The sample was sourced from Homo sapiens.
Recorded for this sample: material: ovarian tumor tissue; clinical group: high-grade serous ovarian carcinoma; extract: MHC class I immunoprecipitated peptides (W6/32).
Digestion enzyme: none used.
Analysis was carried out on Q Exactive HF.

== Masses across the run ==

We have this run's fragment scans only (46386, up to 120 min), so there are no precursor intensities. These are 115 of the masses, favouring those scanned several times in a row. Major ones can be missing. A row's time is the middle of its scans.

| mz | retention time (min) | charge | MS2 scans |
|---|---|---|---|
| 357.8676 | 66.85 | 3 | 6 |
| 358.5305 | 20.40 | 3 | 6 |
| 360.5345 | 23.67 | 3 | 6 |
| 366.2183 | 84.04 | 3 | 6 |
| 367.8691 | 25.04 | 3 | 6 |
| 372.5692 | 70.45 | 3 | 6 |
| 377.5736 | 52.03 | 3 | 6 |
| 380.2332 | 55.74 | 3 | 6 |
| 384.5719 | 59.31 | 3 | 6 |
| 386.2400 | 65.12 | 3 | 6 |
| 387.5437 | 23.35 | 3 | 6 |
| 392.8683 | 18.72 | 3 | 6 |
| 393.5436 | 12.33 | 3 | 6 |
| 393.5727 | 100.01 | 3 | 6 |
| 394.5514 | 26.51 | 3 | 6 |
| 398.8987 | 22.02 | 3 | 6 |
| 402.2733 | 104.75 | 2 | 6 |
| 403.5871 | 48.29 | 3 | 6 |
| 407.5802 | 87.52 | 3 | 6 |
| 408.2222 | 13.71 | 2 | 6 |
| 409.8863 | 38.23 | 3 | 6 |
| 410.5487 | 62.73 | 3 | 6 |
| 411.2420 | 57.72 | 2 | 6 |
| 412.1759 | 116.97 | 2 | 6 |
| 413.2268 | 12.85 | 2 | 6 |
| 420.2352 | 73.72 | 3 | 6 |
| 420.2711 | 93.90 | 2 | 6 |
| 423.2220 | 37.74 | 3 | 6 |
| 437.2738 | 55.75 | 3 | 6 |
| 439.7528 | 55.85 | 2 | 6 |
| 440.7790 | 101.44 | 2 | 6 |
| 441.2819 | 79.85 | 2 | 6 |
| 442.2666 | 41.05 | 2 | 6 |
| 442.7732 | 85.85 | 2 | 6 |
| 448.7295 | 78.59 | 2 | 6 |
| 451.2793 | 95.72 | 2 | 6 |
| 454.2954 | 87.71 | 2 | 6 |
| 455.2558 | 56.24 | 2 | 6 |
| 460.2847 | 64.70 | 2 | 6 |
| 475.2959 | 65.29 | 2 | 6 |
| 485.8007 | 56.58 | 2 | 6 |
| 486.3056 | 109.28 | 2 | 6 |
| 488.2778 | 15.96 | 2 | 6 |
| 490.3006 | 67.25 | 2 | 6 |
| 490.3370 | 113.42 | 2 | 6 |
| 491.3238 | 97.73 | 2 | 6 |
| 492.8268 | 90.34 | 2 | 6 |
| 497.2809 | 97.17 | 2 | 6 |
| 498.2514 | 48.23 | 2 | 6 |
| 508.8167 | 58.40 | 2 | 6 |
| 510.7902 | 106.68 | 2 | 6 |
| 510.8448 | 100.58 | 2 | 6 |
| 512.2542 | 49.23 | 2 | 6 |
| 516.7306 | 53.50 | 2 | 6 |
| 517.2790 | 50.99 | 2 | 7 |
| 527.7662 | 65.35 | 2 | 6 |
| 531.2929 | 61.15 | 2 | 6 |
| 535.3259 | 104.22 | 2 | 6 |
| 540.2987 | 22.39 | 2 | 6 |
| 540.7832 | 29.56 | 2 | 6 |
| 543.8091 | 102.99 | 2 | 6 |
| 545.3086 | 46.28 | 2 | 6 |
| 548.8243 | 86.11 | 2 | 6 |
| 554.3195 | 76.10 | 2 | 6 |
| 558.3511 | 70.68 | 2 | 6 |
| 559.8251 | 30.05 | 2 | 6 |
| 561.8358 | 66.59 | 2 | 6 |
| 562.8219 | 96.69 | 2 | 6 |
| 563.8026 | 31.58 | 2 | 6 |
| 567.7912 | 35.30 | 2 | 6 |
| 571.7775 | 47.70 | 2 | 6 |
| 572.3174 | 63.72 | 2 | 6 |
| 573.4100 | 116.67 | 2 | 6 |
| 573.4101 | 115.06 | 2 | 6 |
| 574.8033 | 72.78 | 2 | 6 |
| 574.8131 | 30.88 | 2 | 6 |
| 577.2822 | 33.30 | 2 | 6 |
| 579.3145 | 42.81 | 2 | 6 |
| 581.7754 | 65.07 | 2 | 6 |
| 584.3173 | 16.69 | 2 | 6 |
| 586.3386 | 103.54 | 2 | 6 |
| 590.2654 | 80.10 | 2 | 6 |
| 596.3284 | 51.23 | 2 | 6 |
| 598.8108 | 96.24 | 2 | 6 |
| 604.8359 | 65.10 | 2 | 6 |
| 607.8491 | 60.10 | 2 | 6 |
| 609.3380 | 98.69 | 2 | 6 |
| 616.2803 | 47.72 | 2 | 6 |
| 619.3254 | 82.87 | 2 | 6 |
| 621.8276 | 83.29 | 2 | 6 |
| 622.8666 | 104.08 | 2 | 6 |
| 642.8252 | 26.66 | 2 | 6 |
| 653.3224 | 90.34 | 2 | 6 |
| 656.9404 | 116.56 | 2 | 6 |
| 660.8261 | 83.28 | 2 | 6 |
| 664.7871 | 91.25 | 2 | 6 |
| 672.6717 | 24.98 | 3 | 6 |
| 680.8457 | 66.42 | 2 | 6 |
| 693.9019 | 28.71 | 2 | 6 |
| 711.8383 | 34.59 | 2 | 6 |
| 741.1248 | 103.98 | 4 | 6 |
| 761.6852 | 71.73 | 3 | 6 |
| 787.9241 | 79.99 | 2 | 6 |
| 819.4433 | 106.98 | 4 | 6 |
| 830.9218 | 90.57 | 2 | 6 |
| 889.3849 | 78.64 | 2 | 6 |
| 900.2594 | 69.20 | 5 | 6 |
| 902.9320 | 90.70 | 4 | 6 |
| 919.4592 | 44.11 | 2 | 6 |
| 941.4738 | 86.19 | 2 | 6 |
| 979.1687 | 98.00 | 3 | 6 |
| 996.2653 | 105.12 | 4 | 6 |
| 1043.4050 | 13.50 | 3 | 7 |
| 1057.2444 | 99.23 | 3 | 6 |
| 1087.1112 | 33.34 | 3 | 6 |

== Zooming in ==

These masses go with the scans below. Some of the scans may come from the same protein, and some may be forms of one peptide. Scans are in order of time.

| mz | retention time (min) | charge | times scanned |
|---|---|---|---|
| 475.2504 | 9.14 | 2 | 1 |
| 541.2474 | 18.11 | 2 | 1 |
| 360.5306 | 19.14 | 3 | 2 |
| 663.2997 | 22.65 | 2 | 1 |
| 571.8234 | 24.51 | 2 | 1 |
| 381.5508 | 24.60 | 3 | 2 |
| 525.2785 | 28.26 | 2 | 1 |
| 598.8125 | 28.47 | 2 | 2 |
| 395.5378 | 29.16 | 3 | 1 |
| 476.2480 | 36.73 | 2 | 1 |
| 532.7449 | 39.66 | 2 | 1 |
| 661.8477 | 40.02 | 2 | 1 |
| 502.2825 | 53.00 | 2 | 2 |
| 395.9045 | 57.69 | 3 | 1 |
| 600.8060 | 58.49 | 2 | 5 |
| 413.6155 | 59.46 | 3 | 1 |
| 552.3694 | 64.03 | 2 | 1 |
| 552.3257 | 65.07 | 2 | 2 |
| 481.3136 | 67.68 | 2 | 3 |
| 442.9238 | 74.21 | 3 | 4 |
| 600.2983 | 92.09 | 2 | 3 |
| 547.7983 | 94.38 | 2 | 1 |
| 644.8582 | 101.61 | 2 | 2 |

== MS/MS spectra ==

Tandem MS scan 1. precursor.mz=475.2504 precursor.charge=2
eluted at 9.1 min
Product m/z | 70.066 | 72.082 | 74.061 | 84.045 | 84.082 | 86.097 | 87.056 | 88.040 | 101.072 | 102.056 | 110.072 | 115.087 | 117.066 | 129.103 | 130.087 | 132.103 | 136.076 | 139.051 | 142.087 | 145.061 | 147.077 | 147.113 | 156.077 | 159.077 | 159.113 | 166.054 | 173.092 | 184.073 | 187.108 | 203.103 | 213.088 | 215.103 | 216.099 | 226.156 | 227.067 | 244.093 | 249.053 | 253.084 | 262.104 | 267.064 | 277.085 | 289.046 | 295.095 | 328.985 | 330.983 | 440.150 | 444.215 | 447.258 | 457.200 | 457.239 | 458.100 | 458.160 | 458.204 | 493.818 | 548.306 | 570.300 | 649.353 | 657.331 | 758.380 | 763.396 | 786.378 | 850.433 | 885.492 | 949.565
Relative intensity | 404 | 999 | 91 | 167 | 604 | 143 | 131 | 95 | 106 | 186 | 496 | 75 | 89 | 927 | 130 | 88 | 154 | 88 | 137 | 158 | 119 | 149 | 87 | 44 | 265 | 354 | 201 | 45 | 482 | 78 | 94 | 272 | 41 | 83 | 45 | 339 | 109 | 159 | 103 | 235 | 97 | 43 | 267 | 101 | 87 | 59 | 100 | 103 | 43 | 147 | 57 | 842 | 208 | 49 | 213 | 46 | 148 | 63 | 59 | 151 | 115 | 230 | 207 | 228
Top candidate: VSNTTTAQK, confident
Peak assignments:
72.082: imm. V
74.061: imm. T
84.045: imm. Q-NH3
84.082: imm. K-NH3
87.056: imm. N
101.072: imm. Q
129.103: y1-H2O
130.087: y1-NH3
147.113: y1
159.113: a2
187.108: b2
447.258: y4
548.306: y5
649.353: y6
763.396: y7
850.433: y8

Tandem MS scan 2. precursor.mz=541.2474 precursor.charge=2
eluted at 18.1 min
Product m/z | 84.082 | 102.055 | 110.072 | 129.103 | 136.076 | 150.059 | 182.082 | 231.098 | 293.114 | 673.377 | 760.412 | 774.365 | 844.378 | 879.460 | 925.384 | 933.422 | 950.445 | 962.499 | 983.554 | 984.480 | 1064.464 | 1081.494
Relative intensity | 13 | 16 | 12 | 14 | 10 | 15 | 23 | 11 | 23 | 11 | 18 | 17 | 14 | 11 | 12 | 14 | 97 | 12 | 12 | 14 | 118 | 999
Top candidate: RNMSERSAM, probable
Peak assignments:
102.055: imm. E
150.059: y1
774.365: b6
844.378: b7-NH3
925.384: y8
1081.494: p

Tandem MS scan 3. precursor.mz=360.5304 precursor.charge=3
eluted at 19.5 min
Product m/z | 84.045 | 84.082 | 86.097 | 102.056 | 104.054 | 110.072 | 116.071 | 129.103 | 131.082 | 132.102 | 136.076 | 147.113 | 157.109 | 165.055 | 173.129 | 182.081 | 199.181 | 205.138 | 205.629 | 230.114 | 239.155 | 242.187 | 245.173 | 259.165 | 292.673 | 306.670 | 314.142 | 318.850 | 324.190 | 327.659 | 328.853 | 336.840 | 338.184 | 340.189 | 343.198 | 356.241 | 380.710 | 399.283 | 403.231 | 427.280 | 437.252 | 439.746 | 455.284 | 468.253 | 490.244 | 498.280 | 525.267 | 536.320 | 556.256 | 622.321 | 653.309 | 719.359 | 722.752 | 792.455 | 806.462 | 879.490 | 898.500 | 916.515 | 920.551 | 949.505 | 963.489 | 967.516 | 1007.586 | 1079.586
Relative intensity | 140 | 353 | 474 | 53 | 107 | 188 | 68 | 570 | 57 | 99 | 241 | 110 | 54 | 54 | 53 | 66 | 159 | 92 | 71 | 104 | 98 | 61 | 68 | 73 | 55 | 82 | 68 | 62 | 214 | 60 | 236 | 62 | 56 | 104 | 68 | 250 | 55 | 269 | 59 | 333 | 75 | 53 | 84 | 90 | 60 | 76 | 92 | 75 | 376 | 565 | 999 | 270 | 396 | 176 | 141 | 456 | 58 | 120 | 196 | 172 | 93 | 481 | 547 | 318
Top candidate: RAKAPSRMY, confident
Peak assignments:
84.082: imm. K-NH3
104.054: imm. M
136.076: imm. Y
182.081: y1
205.138: b4-H2O²⁺
205.629: b4-NH3²⁺
356.241: b3
399.283: a4
427.280: b4
556.256: y4
653.309: y5
898.500: b8
1079.586: p

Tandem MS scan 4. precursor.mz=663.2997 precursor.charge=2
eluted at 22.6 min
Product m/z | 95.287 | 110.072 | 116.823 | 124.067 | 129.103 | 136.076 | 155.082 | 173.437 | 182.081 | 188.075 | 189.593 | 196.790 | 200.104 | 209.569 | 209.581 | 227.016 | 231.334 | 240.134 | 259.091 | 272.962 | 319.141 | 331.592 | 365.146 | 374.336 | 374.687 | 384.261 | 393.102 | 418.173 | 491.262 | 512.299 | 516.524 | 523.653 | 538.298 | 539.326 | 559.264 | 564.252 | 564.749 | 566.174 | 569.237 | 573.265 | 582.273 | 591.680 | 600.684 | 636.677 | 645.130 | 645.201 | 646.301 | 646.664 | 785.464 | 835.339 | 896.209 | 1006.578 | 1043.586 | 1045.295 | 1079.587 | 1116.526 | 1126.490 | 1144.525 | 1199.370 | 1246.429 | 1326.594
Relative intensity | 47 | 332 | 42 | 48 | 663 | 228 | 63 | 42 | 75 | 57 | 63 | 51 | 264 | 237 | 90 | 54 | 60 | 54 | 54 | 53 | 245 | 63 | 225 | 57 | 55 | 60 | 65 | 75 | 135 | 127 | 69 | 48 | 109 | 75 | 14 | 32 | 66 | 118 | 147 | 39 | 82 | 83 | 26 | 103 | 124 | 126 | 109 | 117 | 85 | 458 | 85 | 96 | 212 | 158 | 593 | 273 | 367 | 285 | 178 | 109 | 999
Top candidate: AQKYHEYSHY, confident
Peak assignments:
110.072: imm. H
136.076: imm. Y
182.081: y1
200.104: b2
319.141: y2
418.173: y6²⁺
491.262: b4
564.252: b9-NH3²⁺
569.237: y4
835.339: y6
1116.526: a9
1126.490: y8
1144.525: b9

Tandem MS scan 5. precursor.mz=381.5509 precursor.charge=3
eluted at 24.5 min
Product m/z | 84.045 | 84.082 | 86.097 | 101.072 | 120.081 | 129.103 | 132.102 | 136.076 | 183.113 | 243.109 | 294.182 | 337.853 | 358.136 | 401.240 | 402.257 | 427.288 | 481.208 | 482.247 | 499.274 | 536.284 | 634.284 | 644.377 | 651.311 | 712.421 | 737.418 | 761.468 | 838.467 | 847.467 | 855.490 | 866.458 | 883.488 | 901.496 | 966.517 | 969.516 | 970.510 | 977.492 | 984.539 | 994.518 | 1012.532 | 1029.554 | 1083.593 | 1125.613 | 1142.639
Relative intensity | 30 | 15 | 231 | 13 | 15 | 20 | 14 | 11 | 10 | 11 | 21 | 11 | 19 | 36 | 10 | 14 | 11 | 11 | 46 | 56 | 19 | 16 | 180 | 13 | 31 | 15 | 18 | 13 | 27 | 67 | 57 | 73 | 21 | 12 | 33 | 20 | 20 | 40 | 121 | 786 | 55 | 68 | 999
Top candidate: RARDVREQL, probable
Peak assignments:
84.045: imm. E-H2O
86.097: imm. L/I
101.072: imm. Q
132.102: y1
482.247: b4-NH3
499.274: b4
644.377: y5
737.418: b6-NH3
855.490: a7
866.458: b7-NH3
883.488: b7
969.516: y8-NH3
994.518: b8-NH3
1142.639: p

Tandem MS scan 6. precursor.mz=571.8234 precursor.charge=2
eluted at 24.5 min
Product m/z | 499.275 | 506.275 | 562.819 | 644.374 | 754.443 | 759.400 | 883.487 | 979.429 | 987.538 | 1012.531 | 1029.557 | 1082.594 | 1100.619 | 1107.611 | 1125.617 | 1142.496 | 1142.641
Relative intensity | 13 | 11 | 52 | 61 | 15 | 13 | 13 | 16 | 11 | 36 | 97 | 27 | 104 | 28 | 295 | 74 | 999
The same neutral mass as scan 5, in a different charge state and at about the same time. The peaks in common include scan 5's b4, b7 and y5.
Top candidate: RARDVREQL, probable
Peak assignments:
499.275: b4
506.275: b8²⁺
562.819: p-H2O²⁺
644.374: y5
754.443: b6
759.400: y6
883.487: b7
1142.641: p

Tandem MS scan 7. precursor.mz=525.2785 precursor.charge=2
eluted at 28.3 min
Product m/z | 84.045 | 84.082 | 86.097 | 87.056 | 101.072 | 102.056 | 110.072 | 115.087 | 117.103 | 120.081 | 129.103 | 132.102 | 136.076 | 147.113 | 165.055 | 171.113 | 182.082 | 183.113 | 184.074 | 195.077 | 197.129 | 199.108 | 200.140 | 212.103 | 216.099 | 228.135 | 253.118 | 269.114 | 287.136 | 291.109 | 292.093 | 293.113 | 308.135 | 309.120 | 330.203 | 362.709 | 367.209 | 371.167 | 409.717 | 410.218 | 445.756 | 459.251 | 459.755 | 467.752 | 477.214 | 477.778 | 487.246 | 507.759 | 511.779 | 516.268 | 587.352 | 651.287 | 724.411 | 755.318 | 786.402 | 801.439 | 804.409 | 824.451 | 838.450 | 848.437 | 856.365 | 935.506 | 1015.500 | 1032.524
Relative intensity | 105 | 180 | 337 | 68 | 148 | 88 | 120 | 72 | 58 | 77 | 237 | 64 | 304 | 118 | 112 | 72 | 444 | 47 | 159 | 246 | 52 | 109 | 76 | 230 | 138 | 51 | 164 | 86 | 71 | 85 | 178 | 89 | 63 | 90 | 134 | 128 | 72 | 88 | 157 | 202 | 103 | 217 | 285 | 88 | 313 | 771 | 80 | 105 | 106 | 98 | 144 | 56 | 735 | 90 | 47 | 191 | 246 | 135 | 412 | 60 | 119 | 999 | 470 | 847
Top candidate: NPNHRTPTL, confident
Peak assignments:
86.097: imm. L/I
87.056: a1
110.072: imm. H
132.102: y1
195.077: b2-NH3
212.103: b2
308.135: b3-H2O
309.120: b3-NH3
330.203: y3
362.709: y6²⁺
459.251: y8-H2O²⁺
516.268: p-H2O²⁺
587.352: y5
724.411: y6
838.450: y7
935.506: y8

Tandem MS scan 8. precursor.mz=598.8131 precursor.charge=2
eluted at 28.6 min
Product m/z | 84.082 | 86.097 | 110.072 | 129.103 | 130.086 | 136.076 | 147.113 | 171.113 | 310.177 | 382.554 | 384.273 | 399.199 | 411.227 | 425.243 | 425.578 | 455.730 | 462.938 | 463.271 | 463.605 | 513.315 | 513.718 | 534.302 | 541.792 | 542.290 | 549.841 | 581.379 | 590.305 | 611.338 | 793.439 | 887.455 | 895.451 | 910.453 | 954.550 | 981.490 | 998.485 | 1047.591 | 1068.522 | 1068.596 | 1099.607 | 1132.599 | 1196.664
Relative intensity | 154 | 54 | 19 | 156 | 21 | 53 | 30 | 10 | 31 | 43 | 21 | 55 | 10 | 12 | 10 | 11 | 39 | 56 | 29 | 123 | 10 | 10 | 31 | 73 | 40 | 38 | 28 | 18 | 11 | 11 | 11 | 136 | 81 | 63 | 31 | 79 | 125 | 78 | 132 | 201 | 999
Top candidate: KSAPSDSLTYK, confident
Peak assignments:
84.082: imm. K-NH3
86.097: imm. L/I
129.103: y1-H2O
130.086: y1-NH3
136.076: imm. Y
147.113: y1
310.177: y2
411.227: y3
455.730: y8²⁺
590.305: p-NH3²⁺
611.338: y5
887.455: b9
910.453: y8
981.490: y9
1068.522: y10

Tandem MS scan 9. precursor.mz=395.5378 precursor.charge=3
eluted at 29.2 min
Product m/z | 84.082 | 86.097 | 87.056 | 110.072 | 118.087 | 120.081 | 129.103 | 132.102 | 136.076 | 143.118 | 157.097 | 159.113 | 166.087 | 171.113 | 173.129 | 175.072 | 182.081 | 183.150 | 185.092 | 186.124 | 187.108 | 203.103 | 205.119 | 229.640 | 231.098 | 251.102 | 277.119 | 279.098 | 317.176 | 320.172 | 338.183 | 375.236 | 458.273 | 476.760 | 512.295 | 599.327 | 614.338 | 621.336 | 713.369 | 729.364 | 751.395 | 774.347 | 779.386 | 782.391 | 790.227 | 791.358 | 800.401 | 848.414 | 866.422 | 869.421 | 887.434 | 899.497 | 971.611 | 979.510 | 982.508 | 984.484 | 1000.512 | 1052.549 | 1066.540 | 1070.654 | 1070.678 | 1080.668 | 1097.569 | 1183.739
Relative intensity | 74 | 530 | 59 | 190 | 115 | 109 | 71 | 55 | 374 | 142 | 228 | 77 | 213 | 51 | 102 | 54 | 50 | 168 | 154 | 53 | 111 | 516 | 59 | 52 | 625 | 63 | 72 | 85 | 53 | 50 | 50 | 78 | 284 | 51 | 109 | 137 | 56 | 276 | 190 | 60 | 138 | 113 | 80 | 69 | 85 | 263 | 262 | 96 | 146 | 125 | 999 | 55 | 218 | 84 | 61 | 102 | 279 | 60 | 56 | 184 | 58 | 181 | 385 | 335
Top candidate: SPISSNSHRSL, confident
Peak assignments:
86.097: imm. L/I
87.056: imm. N
110.072: imm. H
132.102: y1
157.097: a2
185.092: b2
375.236: y3
512.295: y4
599.327: y5
713.369: y6
782.391: y7-H2O
800.401: y7
869.421: y8-H2O
887.434: y8
982.508: y9-H2O
1000.512: y9
1097.569: y10

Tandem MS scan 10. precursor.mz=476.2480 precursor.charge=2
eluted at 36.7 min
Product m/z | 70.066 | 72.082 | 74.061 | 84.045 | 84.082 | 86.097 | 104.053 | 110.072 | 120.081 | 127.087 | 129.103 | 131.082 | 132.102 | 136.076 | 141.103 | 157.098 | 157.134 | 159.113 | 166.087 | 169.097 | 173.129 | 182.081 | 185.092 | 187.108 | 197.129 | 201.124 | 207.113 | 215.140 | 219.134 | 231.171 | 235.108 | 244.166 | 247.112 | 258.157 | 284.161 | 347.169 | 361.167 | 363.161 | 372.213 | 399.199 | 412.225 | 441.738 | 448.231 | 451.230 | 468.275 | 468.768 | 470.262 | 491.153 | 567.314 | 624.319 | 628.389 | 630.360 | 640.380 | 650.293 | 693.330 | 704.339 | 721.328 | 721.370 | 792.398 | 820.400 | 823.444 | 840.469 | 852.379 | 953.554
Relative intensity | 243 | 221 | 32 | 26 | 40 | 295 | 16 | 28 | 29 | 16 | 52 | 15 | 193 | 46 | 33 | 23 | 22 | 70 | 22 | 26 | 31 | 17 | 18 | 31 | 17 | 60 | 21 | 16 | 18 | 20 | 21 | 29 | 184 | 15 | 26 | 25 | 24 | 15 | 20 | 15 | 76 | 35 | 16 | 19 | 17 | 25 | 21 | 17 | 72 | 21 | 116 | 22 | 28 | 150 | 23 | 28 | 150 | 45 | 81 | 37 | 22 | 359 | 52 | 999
Top candidate: APAAHSDAVL, probable
Peak assignments:
70.066: imm. P
72.082: imm. V
86.097: imm. L/I
110.072: imm. H
132.102: y1
141.103: a2
169.097: b2
231.171: y2
361.167: b8²⁺
448.231: b5
650.293: b7
693.330: a8
721.328: b8
792.398: a9
820.400: b9

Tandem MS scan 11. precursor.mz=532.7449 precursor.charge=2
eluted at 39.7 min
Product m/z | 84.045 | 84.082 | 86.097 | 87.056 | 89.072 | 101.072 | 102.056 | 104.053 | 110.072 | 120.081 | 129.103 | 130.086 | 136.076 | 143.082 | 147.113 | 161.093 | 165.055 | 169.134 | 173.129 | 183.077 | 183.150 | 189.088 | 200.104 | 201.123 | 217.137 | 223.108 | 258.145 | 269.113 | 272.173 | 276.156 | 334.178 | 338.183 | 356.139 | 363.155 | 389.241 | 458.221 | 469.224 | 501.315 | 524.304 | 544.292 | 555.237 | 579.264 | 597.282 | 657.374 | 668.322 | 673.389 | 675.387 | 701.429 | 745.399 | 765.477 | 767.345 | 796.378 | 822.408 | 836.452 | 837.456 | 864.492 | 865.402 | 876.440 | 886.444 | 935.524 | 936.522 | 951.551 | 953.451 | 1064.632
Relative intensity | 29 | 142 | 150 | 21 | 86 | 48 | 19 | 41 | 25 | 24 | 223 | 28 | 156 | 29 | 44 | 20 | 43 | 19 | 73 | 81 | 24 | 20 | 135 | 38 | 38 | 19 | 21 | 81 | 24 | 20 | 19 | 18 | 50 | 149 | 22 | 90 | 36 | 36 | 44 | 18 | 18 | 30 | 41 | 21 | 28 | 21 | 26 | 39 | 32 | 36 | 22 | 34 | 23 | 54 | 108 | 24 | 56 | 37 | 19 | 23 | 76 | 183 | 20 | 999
Top candidate: AQMSHLQSY, confident
Peak assignments:
84.045: imm. Q-NH3
86.097: imm. L/I
101.072: imm. Q
104.053: imm. M
110.072: imm. H
136.076: imm. Y
183.077: b2-NH3
200.104: b2
269.113: y2
555.237: b5
668.322: b6
796.378: b7
865.402: y7

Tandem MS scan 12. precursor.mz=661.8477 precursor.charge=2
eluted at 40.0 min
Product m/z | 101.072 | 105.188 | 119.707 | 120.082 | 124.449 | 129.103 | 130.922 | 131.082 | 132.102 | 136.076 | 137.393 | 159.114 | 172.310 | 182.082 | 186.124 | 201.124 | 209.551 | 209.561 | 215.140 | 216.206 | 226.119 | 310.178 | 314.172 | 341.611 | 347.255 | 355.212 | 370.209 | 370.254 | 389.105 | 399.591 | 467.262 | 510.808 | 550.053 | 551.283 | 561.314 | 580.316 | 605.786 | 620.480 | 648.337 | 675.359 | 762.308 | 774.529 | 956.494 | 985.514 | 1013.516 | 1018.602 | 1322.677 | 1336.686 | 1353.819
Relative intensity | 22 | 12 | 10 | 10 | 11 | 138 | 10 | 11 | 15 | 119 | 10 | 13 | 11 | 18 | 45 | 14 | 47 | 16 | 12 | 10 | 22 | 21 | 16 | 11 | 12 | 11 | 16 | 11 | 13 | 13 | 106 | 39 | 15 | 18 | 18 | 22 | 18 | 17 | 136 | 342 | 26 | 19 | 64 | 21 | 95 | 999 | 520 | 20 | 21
Top candidate: RQIYNPPSGKY, confident
Peak assignments:
101.072: imm. Q
136.076: imm. Y
182.082: y1
310.178: y2
370.209: int PSGK
370.254: a3
467.262: int PPSGK
551.283: y5
561.314: b4
648.337: y6
675.359: b5
956.494: b8
1013.516: b9

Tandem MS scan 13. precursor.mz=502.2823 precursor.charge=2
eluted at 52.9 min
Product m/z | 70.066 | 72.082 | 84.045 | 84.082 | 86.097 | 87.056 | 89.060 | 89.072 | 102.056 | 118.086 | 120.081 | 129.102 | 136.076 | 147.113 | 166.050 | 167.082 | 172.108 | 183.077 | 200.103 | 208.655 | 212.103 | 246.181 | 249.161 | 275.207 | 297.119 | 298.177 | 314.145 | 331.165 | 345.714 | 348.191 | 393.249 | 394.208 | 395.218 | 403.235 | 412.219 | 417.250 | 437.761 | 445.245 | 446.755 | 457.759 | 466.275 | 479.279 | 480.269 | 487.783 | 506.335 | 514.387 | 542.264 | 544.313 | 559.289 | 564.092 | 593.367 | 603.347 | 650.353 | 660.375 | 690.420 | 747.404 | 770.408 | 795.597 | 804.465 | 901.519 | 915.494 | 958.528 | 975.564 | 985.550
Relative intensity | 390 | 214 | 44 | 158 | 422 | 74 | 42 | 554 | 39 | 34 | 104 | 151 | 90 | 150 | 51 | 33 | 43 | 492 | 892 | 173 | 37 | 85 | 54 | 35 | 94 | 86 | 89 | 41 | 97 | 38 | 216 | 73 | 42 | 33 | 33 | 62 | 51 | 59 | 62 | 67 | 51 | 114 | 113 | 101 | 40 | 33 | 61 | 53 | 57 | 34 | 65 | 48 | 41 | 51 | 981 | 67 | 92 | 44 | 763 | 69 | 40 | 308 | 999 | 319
Top candidate: AQNPSLFVK, confident
Peak assignments:
70.066: imm. P
72.082: imm. V
84.045: imm. Q-NH3
84.082: imm. K-NH3
86.097: imm. L/I
87.056: imm. N
120.081: imm. F
129.102: y1-H2O
147.113: y1
172.108: a2
183.077: b2-NH3
200.103: b2
212.103: int NP
246.181: y2
297.119: b3-NH3
298.177: int PSL
314.145: b3
345.714: y6²⁺
348.191: int SLF
393.249: y3
412.219: int NPSL
445.245: int PSLF
457.759: y8-H2O²⁺
506.335: y4
544.313: int PSLFV
593.367: y5
690.420: y6
804.465: y7
915.494: y8-NH3

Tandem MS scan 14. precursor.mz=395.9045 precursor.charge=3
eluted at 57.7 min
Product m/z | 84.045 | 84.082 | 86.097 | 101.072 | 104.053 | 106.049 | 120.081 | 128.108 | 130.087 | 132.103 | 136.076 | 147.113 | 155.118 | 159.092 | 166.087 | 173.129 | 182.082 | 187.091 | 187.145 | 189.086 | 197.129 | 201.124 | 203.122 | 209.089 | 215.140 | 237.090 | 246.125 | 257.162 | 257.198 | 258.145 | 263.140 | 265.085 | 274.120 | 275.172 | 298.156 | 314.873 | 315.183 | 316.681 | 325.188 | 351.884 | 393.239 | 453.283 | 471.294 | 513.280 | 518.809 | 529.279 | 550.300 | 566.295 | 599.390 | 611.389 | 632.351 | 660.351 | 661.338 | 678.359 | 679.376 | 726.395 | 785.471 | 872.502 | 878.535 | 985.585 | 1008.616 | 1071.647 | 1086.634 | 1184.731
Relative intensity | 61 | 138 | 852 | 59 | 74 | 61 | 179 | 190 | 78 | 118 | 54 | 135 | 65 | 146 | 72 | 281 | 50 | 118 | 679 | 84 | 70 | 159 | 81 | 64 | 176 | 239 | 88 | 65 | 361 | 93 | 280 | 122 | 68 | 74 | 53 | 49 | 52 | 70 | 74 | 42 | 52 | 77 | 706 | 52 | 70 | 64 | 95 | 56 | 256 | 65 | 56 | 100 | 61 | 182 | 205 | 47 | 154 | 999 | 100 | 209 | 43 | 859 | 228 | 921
Top candidate: VTLSWKPVQK, confident
Peak assignments:
84.045: imm. Q-NH3
84.082: imm. K-NH3
86.097: imm. L/I
101.072: imm. Q
130.087: y1-NH3
147.113: y1
159.092: imm. W
173.129: a2
201.124: b2
257.162: y2-H2O
258.145: y2-NH3
275.172: y2
325.188: int PVQ
393.239: y6²⁺
453.283: y4-H2O
471.294: y4
599.390: y5
785.471: y6
872.502: y7
985.585: y8
1086.634: y9

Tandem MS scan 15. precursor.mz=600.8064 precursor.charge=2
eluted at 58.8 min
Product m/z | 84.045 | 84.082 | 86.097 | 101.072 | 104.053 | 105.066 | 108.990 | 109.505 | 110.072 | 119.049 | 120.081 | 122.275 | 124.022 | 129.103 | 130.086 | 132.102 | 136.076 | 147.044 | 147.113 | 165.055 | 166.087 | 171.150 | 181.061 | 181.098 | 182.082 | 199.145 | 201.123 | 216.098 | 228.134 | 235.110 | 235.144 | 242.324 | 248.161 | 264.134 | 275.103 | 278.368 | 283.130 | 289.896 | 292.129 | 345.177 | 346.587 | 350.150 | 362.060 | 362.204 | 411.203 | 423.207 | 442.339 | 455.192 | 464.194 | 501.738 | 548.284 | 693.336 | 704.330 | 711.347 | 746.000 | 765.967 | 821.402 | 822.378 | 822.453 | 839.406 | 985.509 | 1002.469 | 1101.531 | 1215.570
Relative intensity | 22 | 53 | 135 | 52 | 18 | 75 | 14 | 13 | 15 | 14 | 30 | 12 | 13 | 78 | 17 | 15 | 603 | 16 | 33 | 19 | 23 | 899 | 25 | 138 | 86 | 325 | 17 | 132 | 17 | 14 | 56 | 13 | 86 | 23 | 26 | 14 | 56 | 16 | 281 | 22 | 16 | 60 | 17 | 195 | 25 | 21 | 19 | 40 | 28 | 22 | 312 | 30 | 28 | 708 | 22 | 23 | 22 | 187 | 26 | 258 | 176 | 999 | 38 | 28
Top candidate: VVYQYWNTK, confident
Peak assignments:
84.045: imm. Q-NH3
84.082: imm. K-NH3
101.072: imm. Q
129.103: y1-H2O
130.086: y1-NH3
136.076: imm. Y
147.113: y1
171.150: a2
199.145: b2
216.098: int NT
248.161: y2
264.134: int YQ-CO
292.129: int YQ
345.177: y3-NH3
350.150: int YW
362.204: b3
411.203: y6-H2O²⁺
455.192: int YQY
464.194: int YWN
501.738: y7²⁺
548.284: y4
693.336: y5-H2O
711.347: y5
821.402: b6-H2O
822.378: b6-NH3
839.406: b6
1002.469: y7
1101.531: y8

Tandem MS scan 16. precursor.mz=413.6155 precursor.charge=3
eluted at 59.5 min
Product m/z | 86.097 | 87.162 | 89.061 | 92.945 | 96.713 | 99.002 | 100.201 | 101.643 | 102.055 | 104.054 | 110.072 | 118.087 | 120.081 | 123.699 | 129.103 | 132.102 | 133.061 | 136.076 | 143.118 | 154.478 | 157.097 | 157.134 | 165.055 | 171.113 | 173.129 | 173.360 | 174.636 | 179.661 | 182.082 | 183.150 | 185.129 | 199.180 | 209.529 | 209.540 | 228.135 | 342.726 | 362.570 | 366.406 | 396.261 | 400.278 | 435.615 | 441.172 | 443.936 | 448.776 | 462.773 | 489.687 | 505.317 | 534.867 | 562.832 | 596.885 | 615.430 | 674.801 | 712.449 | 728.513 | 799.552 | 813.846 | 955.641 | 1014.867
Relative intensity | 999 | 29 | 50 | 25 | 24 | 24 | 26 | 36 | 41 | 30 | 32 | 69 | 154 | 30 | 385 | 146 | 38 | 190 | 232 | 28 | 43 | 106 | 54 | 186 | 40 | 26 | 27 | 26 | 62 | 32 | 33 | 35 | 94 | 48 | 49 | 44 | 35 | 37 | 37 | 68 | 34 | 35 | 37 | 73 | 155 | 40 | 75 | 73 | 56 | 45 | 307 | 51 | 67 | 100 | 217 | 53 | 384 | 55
Top candidate: VAIGVALALRKK, probable
Peak assignments:
86.097: imm. L/I
129.103: y1-H2O
143.118: a2
157.097: int GV
157.134: int AI-CO
171.113: b2
185.129: int AI
228.135: int GVA
400.278: y7²⁺
534.867: y10²⁺
615.430: y5
728.513: y6
799.552: y7
955.641: y9

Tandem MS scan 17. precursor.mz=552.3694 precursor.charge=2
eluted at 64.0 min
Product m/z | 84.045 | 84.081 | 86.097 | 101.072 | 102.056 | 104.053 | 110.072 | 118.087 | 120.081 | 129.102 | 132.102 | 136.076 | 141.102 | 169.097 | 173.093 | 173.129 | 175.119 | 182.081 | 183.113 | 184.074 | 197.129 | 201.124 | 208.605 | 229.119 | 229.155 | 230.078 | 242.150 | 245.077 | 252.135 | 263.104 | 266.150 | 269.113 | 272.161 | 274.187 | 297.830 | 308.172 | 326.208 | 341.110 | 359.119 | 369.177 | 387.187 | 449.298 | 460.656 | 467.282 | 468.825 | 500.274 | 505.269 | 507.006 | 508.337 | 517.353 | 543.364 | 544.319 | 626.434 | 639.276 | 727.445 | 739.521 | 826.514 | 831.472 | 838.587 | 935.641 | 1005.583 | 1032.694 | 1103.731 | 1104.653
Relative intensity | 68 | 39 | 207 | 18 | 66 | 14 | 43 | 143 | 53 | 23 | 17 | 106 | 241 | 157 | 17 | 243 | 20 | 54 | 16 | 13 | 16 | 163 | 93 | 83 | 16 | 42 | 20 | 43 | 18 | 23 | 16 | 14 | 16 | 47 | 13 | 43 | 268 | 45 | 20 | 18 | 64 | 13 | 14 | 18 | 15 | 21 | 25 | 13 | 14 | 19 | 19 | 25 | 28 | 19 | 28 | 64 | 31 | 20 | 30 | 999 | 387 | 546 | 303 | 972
Top candidate: APPVLKRPIL, confident
Peak assignments:
84.081: imm. K-NH3
86.097: imm. L/I
132.102: y1
141.102: a2
169.097: b2
266.150: b3
508.337: y9-NH3²⁺
543.364: p-H2O²⁺
626.434: y5
739.521: y6
838.587: y7
935.641: y8
1032.694: y9
1103.731: p

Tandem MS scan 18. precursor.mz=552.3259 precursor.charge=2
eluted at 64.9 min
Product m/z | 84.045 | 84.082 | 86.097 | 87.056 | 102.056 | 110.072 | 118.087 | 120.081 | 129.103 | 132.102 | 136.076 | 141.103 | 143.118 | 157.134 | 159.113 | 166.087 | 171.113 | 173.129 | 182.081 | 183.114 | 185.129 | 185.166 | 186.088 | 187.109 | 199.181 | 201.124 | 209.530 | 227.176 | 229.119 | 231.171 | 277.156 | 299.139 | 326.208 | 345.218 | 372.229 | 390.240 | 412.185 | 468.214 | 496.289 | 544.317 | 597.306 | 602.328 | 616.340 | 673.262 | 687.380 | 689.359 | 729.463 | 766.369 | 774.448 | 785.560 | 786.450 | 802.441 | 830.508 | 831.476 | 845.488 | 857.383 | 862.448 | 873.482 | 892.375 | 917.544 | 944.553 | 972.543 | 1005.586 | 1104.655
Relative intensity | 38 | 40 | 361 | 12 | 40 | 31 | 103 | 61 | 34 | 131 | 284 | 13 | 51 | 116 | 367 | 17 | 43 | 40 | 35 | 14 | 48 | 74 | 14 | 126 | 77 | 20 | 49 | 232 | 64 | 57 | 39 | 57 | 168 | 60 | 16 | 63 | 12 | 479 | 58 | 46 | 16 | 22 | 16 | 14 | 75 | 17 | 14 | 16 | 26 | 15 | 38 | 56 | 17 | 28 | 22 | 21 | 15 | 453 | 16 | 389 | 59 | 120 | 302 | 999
Top candidate: SVSTARSIAVL, confident
Peak assignments:
86.097: imm. L/I
132.102: y1
159.113: a2
187.109: b2
231.171: y2
602.328: b6
689.359: b7
729.463: y7
774.448: a8
802.441: b8
830.508: y8
845.488: a9
873.482: b9
917.544: y9
944.553: a10
972.543: b10

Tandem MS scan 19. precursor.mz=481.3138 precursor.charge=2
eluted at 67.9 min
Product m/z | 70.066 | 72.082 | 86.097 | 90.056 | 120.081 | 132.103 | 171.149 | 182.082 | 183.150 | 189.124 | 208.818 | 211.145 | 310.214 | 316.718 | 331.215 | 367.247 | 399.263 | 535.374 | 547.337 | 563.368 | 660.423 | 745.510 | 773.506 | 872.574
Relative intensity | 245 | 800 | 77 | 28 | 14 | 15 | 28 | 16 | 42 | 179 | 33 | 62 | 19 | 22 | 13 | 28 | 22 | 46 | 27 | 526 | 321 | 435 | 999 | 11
Top candidate: LPRPVPLVA, confident
Peak assignments:
70.066: imm. P
72.082: imm. V
86.097: imm. L/I
90.056: y1
183.150: a2
189.124: y2
211.145: b2
310.214: int VPL
367.247: b3
399.263: y4
535.374: a5
547.337: int PRPVP
563.368: b5
660.423: b6
745.510: a7
773.506: b7
872.574: b8

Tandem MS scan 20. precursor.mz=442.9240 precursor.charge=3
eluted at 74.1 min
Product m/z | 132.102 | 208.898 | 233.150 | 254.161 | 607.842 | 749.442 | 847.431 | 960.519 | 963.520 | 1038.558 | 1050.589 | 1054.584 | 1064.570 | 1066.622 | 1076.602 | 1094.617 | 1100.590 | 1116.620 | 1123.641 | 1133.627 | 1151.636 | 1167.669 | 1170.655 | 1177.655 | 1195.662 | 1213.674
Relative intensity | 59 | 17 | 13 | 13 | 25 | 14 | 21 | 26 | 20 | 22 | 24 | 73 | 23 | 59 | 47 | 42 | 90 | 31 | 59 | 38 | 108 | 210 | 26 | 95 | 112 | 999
Top candidate: IPRLPERMTTL, confident
Peak assignments:
132.102: y1
233.150: y2
254.161: int PR
749.442: int PRLPER
847.431: y7
960.519: y8
1066.622: a9
1076.602: b9-H2O
1094.617: b9
1116.620: y9
1167.669: a10
1177.655: b10-H2O
1195.662: b10
1213.674: y10

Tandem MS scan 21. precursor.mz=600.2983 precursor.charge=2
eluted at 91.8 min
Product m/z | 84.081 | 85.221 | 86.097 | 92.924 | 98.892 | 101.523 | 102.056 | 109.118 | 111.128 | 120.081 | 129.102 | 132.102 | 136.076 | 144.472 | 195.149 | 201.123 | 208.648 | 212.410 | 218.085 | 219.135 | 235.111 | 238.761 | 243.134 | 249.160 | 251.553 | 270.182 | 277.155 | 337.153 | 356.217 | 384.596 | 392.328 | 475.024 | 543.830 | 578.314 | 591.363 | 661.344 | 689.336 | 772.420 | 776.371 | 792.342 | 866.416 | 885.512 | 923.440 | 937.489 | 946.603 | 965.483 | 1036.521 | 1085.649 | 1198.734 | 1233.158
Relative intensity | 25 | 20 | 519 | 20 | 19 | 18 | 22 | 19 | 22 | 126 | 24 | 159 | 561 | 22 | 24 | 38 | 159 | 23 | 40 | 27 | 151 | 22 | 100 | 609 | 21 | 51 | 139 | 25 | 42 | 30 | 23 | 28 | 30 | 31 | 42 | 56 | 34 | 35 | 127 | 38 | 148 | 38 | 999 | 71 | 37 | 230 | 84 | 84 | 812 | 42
Top candidate: YLFDRNGVCL, confident
Peak assignments:
86.097: imm. L/I
120.081: imm. F
132.102: y1
136.076: imm. Y
235.111: y2
249.160: a2
277.155: b2
661.344: y6
776.371: y7
866.416: b7
923.440: y8
937.489: a8
965.483: b8
1036.521: y9

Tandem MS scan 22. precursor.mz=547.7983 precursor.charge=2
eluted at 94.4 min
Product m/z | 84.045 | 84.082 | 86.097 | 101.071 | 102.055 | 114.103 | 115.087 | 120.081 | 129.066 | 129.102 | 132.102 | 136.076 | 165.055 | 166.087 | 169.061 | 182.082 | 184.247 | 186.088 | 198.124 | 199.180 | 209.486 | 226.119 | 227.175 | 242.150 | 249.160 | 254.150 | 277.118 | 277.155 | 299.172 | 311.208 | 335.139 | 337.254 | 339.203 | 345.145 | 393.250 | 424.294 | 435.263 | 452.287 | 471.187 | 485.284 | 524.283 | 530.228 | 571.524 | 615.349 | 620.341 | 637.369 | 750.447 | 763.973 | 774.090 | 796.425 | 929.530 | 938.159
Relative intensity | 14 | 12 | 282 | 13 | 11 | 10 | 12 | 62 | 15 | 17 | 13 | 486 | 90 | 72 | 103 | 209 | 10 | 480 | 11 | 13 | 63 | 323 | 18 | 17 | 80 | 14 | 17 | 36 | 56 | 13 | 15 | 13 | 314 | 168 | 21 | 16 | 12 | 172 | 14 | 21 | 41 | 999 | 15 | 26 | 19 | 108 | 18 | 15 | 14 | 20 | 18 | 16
Top candidate: GQIPQILYY, confident
Peak assignments:
84.045: imm. Q-NH3
86.097: imm. L/I
101.071: imm. Q
136.076: imm. Y
169.061: b2-NH3
182.082: y1
186.088: b2
198.124: int PQ-CO
199.180: int IL-CO
226.119: int PQ
227.175: int IL
242.150: int QI
249.160: int LY-CO
277.155: int LY
299.172: b3
339.203: int QIP
345.145: y2
452.287: int IPQI
524.283: b5
615.349: int PQILY
620.341: b6-NH3
637.369: b6
750.447: b7
796.425: y6

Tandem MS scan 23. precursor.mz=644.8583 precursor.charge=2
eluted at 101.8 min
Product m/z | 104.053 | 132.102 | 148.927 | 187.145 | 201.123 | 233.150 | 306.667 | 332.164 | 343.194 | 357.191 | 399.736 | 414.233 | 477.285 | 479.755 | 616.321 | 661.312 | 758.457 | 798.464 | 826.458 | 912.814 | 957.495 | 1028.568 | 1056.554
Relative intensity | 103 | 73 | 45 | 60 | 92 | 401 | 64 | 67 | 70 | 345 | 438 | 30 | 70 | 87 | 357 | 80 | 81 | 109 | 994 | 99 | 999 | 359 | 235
Top candidate: TPRFNPIMVTL, confident
Peak assignments:
104.053: imm. M
132.102: y1
201.123: int VT
233.150: y2
332.164: int MVT
357.191: b6²⁺
616.321: b5
798.464: a7
826.458: b7
957.495: b8

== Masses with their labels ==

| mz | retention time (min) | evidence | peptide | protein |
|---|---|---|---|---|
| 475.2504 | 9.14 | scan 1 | VSNTTTAQK | PML |
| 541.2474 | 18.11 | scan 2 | RNMSERSAM | PML |
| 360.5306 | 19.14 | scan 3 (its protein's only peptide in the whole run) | RAKAPSRMY | EML3 (rests on one peptide) |
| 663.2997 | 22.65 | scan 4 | AQKYHEYSHY | UNC93B1 |
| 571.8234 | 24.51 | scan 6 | RARDVREQL | DHX16 |
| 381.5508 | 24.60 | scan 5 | RARDVREQL | DHX16 |
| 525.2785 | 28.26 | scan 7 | NPNHRTPTL | PML |
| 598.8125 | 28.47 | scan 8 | KSAPSDSLTYK | RAB3GAP1 |
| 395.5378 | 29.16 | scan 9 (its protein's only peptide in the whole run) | SPISSNSHRSL | BIRC6 (rests on one peptide) |
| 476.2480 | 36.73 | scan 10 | APAAHSDAVL | RAB3GAP1 |
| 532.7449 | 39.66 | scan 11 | AQMSHLQSY | STAM |
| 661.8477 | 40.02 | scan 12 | RQIYNPPSGKY | API5 |
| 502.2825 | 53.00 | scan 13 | AQNPSLFVK | ATP6V0B |
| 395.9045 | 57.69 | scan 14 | VTLSWKPVQK | API5 |
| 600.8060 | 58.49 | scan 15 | VVYQYWNTK | EMC1 |
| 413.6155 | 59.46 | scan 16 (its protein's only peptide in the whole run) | VAIGVALALRKK | BCL2L13 (rests on one peptide) |
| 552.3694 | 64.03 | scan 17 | APPVLKRPIL | EMC1 |
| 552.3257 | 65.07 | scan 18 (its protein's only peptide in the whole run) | SVSTARSIAVL | GTF3C4 (rests on one peptide) |
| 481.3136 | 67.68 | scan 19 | LPRPVPLVA | UNC93B1 |
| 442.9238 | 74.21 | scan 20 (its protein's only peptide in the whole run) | IPRLPERMTTL | FMNL1 (rests on one peptide) |
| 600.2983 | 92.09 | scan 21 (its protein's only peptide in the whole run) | YLFDRNGVCL | TRAPPC1 (rests on one peptide) |
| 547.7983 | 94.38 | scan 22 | GQIPQILYY | MYCBP2 |
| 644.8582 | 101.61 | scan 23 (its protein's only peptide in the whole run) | TPRFNPIMVTL | TAB2 (rests on one peptide) |

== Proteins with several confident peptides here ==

- Scans 1, 2 and 7: 3 peptides of Protein PML (PML, P29590). These scans cover residues 191-199, 468-476 and 736-744 of its 882 residues.
- Scans 4 and 19: 2 peptides of Protein unc-93 homolog B1 (UNC93B1, Q9H1C4). These scans cover residues 187-196 and 399-407 of its 597 residues.
- Scans 8 and 10: 2 peptides of Rab3 GTPase-activating protein catalytic subunit (RAB3GAP1, Q15042). These scans cover residues 131-140 and 449-459 of its 981 residues.
- Scans 12 and 14: 2 peptides of Apoptosis inhibitor 5 (API5, Q9BZZ5). These scans cover residues 439-448 and 478-488 of its 524 residues.
- Scans 15 and 17: 2 peptides of ER membrane protein complex subunit 1 (EMC1, Q8N766). These scans cover residues 615-624 and 791-799 of its 993 residues.